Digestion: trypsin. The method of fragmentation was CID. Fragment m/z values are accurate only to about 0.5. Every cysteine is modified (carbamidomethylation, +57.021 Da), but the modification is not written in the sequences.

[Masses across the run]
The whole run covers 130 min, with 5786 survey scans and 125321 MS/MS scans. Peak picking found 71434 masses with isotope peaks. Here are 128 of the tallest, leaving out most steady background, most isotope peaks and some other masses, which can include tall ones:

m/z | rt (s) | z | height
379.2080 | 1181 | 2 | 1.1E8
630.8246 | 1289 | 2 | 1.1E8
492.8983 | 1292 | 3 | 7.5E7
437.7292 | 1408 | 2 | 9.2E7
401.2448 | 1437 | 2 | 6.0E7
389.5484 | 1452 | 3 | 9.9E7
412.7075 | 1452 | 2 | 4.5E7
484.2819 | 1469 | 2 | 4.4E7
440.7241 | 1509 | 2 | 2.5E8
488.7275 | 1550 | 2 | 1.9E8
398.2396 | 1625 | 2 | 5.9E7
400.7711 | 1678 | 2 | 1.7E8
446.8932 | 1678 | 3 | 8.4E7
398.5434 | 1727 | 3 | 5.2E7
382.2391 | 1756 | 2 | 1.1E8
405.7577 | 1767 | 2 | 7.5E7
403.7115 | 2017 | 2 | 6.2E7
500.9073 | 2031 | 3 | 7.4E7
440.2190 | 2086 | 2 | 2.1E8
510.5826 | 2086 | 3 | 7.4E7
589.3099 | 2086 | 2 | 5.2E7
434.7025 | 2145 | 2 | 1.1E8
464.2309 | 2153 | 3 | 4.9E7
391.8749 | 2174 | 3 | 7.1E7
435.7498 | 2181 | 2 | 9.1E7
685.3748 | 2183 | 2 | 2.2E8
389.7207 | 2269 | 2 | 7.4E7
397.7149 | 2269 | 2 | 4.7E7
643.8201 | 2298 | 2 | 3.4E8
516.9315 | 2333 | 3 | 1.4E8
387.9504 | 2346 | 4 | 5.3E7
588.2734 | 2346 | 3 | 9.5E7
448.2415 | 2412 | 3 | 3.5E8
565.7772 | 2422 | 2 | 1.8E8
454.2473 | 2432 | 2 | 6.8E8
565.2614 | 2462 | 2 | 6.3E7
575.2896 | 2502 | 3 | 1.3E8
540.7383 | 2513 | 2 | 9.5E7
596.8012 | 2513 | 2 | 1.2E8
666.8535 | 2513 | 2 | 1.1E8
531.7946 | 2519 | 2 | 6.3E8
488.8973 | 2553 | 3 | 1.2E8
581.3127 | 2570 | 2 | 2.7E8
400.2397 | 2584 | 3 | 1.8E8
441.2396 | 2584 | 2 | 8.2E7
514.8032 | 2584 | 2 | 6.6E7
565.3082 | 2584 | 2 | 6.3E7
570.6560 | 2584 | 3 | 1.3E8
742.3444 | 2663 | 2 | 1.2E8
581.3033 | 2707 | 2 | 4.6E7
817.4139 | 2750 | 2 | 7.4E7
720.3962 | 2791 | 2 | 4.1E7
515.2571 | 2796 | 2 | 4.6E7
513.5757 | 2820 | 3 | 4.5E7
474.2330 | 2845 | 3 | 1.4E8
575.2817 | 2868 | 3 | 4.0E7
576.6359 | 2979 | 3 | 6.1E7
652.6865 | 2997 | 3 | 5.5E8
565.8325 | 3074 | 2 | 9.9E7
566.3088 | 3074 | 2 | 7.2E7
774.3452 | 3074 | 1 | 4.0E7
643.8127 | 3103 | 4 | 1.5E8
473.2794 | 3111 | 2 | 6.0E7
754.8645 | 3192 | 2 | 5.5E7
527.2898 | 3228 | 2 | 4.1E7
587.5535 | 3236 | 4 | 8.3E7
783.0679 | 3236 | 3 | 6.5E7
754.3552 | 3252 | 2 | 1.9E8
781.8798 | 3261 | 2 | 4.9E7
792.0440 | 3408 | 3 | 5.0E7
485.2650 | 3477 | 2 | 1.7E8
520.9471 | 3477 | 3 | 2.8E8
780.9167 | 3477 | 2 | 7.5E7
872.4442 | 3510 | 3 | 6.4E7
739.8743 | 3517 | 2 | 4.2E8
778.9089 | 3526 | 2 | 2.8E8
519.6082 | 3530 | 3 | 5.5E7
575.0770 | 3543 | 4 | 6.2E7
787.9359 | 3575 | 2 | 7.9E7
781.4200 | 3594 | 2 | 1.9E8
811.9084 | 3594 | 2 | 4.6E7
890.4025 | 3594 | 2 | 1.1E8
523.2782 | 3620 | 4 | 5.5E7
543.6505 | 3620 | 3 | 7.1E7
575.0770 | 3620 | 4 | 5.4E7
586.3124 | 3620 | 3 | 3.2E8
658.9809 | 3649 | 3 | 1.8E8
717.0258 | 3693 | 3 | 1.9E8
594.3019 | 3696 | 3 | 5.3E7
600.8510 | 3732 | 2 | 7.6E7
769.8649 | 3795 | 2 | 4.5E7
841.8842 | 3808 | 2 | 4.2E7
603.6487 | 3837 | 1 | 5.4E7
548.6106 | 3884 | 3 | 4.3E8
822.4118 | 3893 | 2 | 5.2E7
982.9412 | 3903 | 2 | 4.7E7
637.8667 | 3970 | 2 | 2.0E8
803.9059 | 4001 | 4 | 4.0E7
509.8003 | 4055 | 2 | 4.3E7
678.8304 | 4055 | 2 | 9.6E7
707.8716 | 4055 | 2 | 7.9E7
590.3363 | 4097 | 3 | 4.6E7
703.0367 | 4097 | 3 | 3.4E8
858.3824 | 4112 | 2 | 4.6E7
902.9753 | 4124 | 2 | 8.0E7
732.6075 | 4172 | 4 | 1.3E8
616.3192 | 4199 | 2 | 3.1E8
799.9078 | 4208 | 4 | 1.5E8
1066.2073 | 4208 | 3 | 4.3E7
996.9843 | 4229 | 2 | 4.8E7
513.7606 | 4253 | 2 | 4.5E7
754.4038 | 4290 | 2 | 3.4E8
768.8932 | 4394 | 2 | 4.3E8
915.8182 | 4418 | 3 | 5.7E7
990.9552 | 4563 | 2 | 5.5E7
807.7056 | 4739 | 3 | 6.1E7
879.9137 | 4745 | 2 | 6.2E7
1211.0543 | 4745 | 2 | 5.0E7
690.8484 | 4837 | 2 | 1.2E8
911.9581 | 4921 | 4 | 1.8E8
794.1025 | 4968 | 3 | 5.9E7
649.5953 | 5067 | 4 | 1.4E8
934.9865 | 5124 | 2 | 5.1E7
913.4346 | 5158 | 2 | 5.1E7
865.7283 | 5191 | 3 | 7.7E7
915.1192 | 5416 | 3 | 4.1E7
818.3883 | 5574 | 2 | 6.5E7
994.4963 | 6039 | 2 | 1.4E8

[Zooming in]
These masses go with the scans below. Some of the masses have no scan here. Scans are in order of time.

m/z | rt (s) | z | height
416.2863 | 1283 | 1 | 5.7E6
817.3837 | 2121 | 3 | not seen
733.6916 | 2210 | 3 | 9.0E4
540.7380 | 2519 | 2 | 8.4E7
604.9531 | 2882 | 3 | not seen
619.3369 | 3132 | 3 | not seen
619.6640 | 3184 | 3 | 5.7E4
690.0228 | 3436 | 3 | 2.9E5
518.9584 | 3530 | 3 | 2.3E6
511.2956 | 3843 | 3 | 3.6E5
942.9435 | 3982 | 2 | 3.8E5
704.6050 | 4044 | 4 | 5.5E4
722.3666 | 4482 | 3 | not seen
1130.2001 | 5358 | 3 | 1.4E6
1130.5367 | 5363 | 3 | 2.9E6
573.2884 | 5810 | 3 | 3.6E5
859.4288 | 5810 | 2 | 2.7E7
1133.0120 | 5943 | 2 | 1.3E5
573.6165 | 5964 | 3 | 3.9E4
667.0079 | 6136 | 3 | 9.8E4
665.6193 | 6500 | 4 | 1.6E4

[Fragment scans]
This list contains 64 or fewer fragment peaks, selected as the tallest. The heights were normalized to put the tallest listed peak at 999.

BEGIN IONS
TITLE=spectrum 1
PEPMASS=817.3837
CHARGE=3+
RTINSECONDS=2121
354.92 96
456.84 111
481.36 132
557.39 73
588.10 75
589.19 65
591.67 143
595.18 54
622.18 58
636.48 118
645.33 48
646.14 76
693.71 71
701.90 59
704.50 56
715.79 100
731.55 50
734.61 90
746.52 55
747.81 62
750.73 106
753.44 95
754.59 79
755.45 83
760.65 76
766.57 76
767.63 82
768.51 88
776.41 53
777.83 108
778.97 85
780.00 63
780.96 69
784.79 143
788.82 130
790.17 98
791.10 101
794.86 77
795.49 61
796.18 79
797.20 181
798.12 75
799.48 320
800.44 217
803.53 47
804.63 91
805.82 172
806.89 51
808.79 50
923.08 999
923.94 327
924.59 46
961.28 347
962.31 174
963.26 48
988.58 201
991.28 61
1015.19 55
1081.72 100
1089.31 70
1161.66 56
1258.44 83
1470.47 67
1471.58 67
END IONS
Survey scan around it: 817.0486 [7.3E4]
Likeliest peptide: QCGQMPATATTAAAQPPTAHGPER at M+1
Match probability: 85%
Assignments: 923.08 y19²⁺ | 961.28 y9 | 988.58 y20²⁺ | 962.31 y9 13C | 481.36 y9²⁺ | 788.82 y16²⁺ | 636.48 b13-H2O²⁺ | 755.45 b7-H2O | 767.63 y7 | 588.10 b5-NH3 | 595.18 y5 | 645.33 b13²⁺

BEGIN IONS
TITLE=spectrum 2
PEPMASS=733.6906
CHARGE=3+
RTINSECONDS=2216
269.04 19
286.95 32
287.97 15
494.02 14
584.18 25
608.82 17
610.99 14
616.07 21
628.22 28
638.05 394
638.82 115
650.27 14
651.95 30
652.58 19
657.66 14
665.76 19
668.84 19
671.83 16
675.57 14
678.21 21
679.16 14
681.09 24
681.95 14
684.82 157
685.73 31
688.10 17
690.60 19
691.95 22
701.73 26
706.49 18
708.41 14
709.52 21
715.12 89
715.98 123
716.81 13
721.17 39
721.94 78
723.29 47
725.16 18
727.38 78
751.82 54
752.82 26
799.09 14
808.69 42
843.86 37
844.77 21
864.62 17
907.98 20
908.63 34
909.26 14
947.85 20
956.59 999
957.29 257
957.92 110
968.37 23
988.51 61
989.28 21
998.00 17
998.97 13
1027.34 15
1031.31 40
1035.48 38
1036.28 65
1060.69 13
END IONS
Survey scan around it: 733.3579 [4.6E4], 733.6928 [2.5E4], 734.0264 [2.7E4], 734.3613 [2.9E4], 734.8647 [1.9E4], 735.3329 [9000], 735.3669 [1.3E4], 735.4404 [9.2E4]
Likeliest peptide: GAGTPQALAEDSASTEKPPGEGK at M+1
Match probability: 90%
Assignments: 956.59 y19²⁺ | 638.05 y19³⁺ | 684.82 y21-H2O³⁺ | 751.82 y15²⁺ | 808.69 y16²⁺ | 1035.48 y21²⁺ | 843.86 y17²⁺ | 286.95 b4 | 651.95 y13²⁺ | 584.18 y6 | 907.98 y18²⁺

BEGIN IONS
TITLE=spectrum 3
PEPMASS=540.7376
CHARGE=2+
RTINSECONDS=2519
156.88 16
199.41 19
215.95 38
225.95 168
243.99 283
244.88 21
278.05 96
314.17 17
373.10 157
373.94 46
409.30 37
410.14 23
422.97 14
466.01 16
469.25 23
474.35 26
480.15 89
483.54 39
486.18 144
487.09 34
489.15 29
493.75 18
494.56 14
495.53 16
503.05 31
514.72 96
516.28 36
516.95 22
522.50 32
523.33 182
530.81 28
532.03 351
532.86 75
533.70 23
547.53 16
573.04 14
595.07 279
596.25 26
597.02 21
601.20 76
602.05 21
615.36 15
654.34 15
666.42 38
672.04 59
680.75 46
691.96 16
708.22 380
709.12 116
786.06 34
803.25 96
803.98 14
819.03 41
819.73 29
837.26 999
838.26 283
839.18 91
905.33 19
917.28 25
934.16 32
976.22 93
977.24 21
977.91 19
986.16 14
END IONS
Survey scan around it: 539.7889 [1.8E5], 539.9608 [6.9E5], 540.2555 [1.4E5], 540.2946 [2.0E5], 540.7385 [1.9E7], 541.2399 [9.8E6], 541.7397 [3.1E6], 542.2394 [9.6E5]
Likeliest peptide: NEELDAMMK
Match probability: 99%
Assignments: 837.26 y7 | 708.22 y6 | 532.03 parent-H2O²⁺ | 243.99 b2 | 838.26 y7 13C | 595.07 y5 | 225.95 b2-H2O | 373.10 b3 | 486.18 b4 | 709.12 y6 13C | 278.05 y2 | 803.25 b7 | 480.15 y4 | 601.20 b5 | 373.94 b3 13C | 215.95 a2 | 487.09 b4 13C | 934.16 b8 | 596.25 y5 13C | 917.28 b8-NH3 | 602.05 b5 13C

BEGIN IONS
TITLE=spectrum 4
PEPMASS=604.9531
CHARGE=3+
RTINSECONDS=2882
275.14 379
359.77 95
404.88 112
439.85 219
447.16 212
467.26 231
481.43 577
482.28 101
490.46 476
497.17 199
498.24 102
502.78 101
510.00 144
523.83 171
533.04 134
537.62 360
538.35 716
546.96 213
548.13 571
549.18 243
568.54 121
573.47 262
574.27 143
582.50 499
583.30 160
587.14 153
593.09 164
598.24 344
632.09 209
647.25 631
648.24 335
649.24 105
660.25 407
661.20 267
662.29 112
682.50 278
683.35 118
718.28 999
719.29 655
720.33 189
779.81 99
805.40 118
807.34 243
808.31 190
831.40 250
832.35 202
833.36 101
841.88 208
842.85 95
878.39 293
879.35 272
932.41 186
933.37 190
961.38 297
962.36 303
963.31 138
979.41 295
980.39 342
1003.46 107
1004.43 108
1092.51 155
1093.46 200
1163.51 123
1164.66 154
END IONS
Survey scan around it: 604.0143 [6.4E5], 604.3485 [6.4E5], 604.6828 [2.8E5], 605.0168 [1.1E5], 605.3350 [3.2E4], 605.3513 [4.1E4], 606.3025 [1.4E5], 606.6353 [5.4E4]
Likeliest peptide: TEKQMTCTDIN[Deamidated]TLTR
Match probability: 60%
Assignments: 718.28 y6 | 548.13 b9²⁺ or y9²⁺ | 490.46 y4 or b8²⁺ | 598.24 y10²⁺ | 980.39 b8 | 962.36 b8-H2O | 963.31 b8-H2O 13C

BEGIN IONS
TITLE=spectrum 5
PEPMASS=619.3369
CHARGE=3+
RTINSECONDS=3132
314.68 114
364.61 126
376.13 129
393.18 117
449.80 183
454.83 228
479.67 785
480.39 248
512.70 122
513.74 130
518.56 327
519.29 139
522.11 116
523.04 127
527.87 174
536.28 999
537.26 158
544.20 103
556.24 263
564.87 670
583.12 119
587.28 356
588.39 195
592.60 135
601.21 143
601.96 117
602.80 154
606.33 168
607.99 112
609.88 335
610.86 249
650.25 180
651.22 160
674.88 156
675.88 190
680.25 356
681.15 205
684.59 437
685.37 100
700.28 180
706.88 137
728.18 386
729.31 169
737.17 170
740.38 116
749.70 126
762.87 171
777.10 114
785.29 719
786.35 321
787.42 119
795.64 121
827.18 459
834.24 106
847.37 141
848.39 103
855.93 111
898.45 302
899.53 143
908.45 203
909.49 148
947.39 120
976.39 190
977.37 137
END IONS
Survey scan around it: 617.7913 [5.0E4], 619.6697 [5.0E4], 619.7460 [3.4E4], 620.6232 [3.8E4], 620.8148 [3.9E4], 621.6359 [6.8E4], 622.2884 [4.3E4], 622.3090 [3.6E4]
Likeliest peptide: RQFAAQANAIGPWIQGK
Match probability: 90%
Assignments: 536.28 b10²⁺ | 479.67 b9²⁺ | 785.29 y7 | 564.87 b11²⁺ | 827.18 b15²⁺ | 728.18 y6 | 898.45 y8 | 449.80 y8²⁺ | 762.87 b14²⁺ | 729.31 y6 13C | 899.53 y8 13C

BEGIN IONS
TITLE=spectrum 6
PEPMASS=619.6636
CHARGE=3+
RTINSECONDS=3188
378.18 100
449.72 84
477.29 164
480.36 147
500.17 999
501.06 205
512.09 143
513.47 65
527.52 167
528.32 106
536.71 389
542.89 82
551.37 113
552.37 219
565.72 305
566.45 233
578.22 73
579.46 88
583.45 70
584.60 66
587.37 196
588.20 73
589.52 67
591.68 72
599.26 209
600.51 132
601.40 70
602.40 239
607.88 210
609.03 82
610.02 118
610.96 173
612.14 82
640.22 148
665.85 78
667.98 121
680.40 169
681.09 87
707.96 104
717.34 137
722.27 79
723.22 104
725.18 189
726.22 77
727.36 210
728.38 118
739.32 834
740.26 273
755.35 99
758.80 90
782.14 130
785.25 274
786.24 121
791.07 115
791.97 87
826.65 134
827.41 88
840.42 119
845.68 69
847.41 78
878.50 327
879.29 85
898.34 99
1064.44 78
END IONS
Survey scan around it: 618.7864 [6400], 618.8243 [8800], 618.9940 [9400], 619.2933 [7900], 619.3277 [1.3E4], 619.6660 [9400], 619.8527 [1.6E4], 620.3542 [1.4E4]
Likeliest peptide: no reliable match

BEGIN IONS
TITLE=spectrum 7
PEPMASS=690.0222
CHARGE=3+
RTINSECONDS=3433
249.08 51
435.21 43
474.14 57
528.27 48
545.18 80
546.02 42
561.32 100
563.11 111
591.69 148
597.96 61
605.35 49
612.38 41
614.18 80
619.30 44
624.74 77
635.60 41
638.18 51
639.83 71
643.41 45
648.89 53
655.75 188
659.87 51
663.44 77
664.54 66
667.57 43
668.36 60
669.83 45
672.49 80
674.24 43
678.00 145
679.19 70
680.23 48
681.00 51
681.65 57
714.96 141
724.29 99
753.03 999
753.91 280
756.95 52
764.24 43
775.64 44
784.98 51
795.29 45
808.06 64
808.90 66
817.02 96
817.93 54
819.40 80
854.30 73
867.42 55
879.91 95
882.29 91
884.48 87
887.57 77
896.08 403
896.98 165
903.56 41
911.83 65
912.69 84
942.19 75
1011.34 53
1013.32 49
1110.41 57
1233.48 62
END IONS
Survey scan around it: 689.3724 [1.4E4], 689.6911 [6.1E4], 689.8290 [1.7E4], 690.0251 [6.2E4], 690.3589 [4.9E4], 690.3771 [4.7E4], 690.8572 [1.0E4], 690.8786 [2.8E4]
Likeliest peptide: no peptide assigned

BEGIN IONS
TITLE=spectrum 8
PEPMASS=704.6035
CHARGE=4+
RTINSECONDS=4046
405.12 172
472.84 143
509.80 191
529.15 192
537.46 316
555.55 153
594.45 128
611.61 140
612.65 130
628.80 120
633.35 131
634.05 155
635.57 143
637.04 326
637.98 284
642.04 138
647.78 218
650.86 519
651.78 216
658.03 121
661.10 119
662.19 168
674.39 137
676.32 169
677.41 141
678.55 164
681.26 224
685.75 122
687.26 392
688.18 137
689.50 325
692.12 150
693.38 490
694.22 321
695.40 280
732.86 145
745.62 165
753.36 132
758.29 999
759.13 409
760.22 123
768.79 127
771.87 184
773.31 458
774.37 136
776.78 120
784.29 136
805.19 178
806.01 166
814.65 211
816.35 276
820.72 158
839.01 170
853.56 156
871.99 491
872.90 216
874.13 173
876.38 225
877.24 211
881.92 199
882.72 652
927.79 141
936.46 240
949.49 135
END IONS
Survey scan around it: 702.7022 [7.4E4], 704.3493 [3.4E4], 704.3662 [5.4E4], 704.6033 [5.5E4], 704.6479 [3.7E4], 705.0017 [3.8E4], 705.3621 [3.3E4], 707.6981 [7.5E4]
Likeliest peptide: GIIQHAPNLENIELYWN[Deamidated]SYNNRR
Match probability: 55%
Other contenders: GIIQHAPNLENIELYWNSYNN[Deamidated]RR (confidence 15%); GIIQHAPNLENIELYWNSYN[Deamidated]NRR (confidence 15%); GIIQHAPNLEN[Deamidated]IELYWNSYNNRR (confidence 5%)
Localization is not certain.
Assignments (first sequence): 758.29 y11²⁺ | 882.72 y21³⁺ | 650.86 b12²⁺ | 871.99 y13²⁺ | 537.46 b10²⁺ | 936.46 y14²⁺ | 771.87 b14²⁺ | 853.56 b15²⁺ | 594.45 b11²⁺

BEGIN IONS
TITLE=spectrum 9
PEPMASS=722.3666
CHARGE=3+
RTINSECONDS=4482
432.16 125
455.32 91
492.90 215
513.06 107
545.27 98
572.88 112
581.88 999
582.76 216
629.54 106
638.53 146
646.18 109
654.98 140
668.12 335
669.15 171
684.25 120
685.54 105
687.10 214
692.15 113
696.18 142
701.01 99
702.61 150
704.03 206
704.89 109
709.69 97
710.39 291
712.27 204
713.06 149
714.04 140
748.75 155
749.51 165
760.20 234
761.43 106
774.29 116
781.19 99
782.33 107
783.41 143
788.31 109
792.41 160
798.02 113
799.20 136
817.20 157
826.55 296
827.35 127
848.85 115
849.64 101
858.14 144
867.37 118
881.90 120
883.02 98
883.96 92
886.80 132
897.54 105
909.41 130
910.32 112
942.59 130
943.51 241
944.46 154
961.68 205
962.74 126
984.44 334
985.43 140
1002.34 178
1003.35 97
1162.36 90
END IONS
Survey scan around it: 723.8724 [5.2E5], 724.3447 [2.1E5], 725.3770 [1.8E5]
Likeliest peptide: DGQVISTSTLPGVQISFSDGR at M+1
Match probability: 90%
Assignments: 581.88 y11²⁺ | 668.12 y6 | 984.44 b10-H2O | 826.55 y16²⁺ | 669.15 y6 13C | 792.41 b16²⁺ | 638.53 y12²⁺ | 985.43 b10-H2O 13C | 909.41 y8 | 788.31 b8 | 781.19 y7

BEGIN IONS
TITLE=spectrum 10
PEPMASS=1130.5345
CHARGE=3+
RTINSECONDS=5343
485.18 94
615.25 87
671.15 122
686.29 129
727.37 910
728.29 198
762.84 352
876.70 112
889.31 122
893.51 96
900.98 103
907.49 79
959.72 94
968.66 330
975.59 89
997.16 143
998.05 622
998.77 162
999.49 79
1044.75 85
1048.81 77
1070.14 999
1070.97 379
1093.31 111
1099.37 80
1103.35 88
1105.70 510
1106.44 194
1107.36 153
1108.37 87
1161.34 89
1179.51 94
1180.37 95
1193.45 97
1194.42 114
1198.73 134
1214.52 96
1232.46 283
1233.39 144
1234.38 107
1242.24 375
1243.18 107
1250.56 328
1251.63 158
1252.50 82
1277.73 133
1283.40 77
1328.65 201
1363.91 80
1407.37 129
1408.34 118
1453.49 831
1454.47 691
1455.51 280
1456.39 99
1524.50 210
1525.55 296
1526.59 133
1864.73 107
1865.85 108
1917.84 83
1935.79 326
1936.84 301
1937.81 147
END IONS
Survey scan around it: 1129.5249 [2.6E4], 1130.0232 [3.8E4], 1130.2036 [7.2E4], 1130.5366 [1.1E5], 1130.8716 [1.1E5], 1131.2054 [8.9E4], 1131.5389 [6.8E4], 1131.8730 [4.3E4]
Likeliest peptide: YTIVVSATASDAAPLQYLAPYSGCSMGEYFR at M+1
Match probability: 90%
Assignments: 1070.14 y18²⁺ | 727.37 y12²⁺ | 1453.49 y12 | 1454.47 y12 13C | 1105.70 y19²⁺ | 1242.24 y22²⁺ | 762.84 y13²⁺ | 968.66 b19²⁺ | 1250.56 b13 or b24²⁺ | 1935.79 b19 | 1936.84 b19 13C | 1232.46 b13-H2O | 1524.50 y13 | 1106.44 y9 | 1107.36 y9 13C | 1233.39 b13-H2O 13C | 1198.73 y21²⁺ | 1277.73 y23²⁺ | 1407.37 y26²⁺ | 889.31 y7 | 671.15 y5 | 876.70 b17²⁺ | 900.98 y15²⁺ | 1193.45 y10 | 1179.51 b12 | 485.18 y3 | 1363.91 y25²⁺

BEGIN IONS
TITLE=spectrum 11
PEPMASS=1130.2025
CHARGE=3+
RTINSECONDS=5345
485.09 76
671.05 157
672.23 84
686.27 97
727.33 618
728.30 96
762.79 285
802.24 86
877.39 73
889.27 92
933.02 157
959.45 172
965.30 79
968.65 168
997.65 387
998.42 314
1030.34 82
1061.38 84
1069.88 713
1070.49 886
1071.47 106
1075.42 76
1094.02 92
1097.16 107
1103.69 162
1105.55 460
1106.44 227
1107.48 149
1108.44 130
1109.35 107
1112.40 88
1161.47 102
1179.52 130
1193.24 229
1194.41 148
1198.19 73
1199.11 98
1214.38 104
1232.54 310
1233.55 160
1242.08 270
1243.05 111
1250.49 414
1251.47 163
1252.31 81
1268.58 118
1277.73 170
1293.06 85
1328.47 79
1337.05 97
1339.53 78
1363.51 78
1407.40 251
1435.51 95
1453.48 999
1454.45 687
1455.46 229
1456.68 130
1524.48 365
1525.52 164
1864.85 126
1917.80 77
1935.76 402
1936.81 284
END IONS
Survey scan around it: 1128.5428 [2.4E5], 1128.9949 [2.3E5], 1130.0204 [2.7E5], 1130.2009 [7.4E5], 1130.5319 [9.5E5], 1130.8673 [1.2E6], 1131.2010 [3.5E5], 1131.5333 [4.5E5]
Likeliest peptide: YTIVVSATASDAAPLQYLAPYSGCSMGEYFR
Match probability: 99%
Assignments: 1453.48 y12 | 1069.88 y18²⁺ | 1454.45 y12 13C | 727.33 y12²⁺ | 1105.55 y19²⁺ | 1250.49 b13 or b24²⁺ | 1935.76 b19 | 1524.48 y13 | 1232.54 b13-H2O | 762.79 y13²⁺ | 1936.81 b19 13C | 1242.08 y22²⁺ | 1407.40 y26²⁺ | 1193.24 y10 | 959.45 b19-H2O²⁺ | 1277.73 y23²⁺ | 968.65 b19²⁺ | 1525.52 y13 13C | 1233.55 b13-H2O 13C | 671.05 y5 | 933.02 b18²⁺ | 1194.41 y10 13C | 1179.52 b12 | 1864.85 b18 | 1268.58 y23-H2O²⁺ | 1161.47 b12-H2O or b23-H2O²⁺ | 1435.51 y12-H2O | 889.27 y7 | 802.24 y6 | 672.23 y5 13C | 1328.47 y24²⁺ | 1363.51 y25²⁺ | 1339.53 y11-NH3 | 1917.80 b19-H2O | 485.09 y3 | 1198.19 y21²⁺

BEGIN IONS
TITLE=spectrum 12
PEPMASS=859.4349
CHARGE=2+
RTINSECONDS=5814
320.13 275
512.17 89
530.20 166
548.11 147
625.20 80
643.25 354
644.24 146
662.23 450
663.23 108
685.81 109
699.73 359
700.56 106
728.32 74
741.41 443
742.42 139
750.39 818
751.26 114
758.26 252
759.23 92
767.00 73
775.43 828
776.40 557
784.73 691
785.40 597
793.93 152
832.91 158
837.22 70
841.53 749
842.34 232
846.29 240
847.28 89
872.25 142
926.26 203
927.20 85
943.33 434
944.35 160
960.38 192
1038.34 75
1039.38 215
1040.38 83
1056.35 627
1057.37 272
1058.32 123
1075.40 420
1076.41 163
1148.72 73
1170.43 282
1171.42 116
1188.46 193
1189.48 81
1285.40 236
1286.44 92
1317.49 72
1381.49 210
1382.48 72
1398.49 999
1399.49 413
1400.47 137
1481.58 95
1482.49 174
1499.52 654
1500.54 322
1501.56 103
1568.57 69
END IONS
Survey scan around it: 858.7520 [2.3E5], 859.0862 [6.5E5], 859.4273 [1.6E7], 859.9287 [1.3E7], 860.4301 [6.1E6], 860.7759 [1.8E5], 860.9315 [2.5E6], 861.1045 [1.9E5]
Likeliest peptide: AISEELDNALNDITSL
Match probability: 90%
Assignments: 1398.49 b13 | 775.43 y7 | 1499.52 b14 | 1056.35 b10 | 662.23 y6 | 943.33 b9 | 1075.40 y10 | 1399.49 b13 13C | 643.25 b6 | 1500.54 b14 13C | 1170.43 b11 | 320.13 y3 | 758.26 b7 | 846.29 y8 | 1285.40 b12 | 1039.38 b10-NH3 | 1381.49 b13-NH3 | 926.26 b9-NH3 | 1188.46 y11 | 960.38 y9 | 1482.49 b14-NH3 | 530.20 b5 or y5-H2O | 1076.41 y10 13C | 944.35 b9 13C | 548.11 y5 | 872.25 b8 | 663.23 y6 13C | 1481.58 b14-H2O | 759.23 b7 13C | 1286.44 b12 13C | 512.17 b5-H2O | 847.28 y8 13C | 927.20 b9-NH3 13C | 1040.38 b10-NH3 13C | 1189.48 y11 13C | 625.20 b6-H2O | 1038.34 b10-H2O | 1382.48 b13-NH3 13C | 1317.49 y12 | 1568.57 b15-H2O

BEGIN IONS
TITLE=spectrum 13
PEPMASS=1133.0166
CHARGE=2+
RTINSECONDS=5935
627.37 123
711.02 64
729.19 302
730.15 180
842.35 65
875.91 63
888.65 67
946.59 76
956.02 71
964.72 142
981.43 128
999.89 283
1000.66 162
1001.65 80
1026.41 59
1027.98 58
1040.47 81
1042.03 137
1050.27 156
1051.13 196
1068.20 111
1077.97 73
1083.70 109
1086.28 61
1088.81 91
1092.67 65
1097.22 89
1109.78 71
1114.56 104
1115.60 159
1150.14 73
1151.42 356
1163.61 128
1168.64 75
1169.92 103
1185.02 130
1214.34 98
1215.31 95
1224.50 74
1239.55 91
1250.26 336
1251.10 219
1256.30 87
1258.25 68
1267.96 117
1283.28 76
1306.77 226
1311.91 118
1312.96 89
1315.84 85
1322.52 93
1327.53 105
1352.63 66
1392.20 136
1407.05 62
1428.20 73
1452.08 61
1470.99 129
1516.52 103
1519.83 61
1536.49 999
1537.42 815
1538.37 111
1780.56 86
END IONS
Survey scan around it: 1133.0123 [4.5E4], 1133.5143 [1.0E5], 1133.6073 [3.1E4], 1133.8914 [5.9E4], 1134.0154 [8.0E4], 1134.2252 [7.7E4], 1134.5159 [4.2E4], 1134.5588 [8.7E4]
Likeliest peptide: AYEDAAEEFHPYIPFFATF
Match probability: 99%
Assignments: 1536.49 b13 | 1537.42 b13 13C | 729.19 y6 | 999.89 b17²⁺ | 730.15 y6 13C | 1239.55 y10 | 1780.56 b15 | 842.35 y7 | 1026.41 b9

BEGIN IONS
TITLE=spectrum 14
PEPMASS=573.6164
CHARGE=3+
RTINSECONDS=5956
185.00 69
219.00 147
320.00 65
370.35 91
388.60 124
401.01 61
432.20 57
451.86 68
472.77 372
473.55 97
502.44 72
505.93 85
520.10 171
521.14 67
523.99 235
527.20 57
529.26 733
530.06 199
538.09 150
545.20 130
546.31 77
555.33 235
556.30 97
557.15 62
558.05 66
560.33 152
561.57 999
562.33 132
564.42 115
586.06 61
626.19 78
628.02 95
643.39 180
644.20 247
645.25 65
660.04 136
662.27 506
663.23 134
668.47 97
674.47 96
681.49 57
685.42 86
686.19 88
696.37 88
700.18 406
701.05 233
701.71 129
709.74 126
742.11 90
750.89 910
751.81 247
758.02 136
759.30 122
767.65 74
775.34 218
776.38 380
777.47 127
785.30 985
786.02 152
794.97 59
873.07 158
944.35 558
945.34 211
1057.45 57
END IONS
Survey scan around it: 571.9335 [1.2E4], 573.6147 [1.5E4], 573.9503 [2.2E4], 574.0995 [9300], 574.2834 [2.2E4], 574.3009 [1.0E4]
Relative to scan 12, the neutral mass is about 0.97 Da heavier. Shared peaks include scan 12's y3, y6 and y7.
Likeliest peptide: AISEELDN[Deamidated]ALNDITSL
Match probability: 80%
Assignments: 785.30 b15-H2O²⁺ | 750.89 b14²⁺ | 529.26 b10²⁺ | 944.35 b9 | 662.27 y6 | 700.18 b13²⁺ | 472.77 b9²⁺ | 644.20 y6-H2O or b12²⁺ | 775.34 y7 | 945.34 b9 13C | 219.00 y2 | 663.23 y6 13C | 185.00 b2 | 320.00 y3 | 401.01 b4 | 1057.45 b10

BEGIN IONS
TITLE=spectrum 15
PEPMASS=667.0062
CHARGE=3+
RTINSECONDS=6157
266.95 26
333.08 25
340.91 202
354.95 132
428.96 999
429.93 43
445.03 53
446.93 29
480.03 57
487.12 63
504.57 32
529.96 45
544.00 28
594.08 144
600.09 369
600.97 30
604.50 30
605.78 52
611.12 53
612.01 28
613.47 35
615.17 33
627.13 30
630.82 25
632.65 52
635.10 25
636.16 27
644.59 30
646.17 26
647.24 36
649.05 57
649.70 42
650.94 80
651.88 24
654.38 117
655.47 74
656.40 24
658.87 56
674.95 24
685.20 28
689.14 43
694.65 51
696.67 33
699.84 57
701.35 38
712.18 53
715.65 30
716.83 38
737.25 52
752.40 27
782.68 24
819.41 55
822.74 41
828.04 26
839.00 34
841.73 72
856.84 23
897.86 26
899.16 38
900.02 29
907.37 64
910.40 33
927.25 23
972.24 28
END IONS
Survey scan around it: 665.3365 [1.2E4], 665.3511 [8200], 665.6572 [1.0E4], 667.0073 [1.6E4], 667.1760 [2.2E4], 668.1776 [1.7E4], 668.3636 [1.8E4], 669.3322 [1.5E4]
Likeliest peptide: no confident match

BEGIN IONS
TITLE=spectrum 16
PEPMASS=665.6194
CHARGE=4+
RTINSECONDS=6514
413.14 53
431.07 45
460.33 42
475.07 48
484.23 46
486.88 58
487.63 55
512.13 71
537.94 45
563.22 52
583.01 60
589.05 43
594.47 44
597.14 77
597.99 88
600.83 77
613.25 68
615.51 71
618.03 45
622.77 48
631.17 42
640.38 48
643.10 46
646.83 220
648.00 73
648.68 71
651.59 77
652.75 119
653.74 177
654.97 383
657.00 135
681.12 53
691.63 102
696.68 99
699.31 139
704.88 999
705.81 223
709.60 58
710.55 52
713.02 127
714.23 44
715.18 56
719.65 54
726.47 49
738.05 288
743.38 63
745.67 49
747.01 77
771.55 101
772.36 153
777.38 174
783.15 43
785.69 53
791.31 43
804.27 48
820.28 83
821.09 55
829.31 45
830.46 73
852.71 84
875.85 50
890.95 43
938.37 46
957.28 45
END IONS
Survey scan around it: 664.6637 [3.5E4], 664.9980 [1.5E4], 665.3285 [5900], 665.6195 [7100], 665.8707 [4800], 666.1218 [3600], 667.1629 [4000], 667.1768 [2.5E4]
Likeliest peptide: unidentified

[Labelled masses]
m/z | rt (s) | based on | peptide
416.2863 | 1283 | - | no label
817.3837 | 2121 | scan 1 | QCGQMPATATTAAAQPPTAHGPER at M+1
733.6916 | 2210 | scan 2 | GAGTPQALAEDSASTEKPPGEGK at M+1
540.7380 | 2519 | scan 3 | NEELDAMMK
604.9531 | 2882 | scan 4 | TEKQMTCTDIN[Deamidated]TLTR (uncertain)
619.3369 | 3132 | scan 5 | RQFAAQANAIGPWIQGK
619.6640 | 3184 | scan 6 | no label
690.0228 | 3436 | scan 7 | no label
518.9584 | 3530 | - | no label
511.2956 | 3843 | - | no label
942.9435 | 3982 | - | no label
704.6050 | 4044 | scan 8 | GIIQHAPNLENIELYWN[Deamidated]SYNNRR (site uncertain)
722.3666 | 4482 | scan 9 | DGQVISTSTLPGVQISFSDGR at M+1
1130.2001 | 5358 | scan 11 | YTIVVSATASDAAPLQYLAPYSGCSMGEYFR
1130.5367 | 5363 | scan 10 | YTIVVSATASDAAPLQYLAPYSGCSMGEYFR at M+1
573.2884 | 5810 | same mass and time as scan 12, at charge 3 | AISEELDNALNDITSL
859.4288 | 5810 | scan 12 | AISEELDNALNDITSL
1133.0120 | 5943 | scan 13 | AYEDAAEEFHPYIPFFATF
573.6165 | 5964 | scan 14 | AISEELDN[Deamidated]ALNDITSL (uncertain)
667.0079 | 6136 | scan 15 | no label
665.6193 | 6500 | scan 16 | no label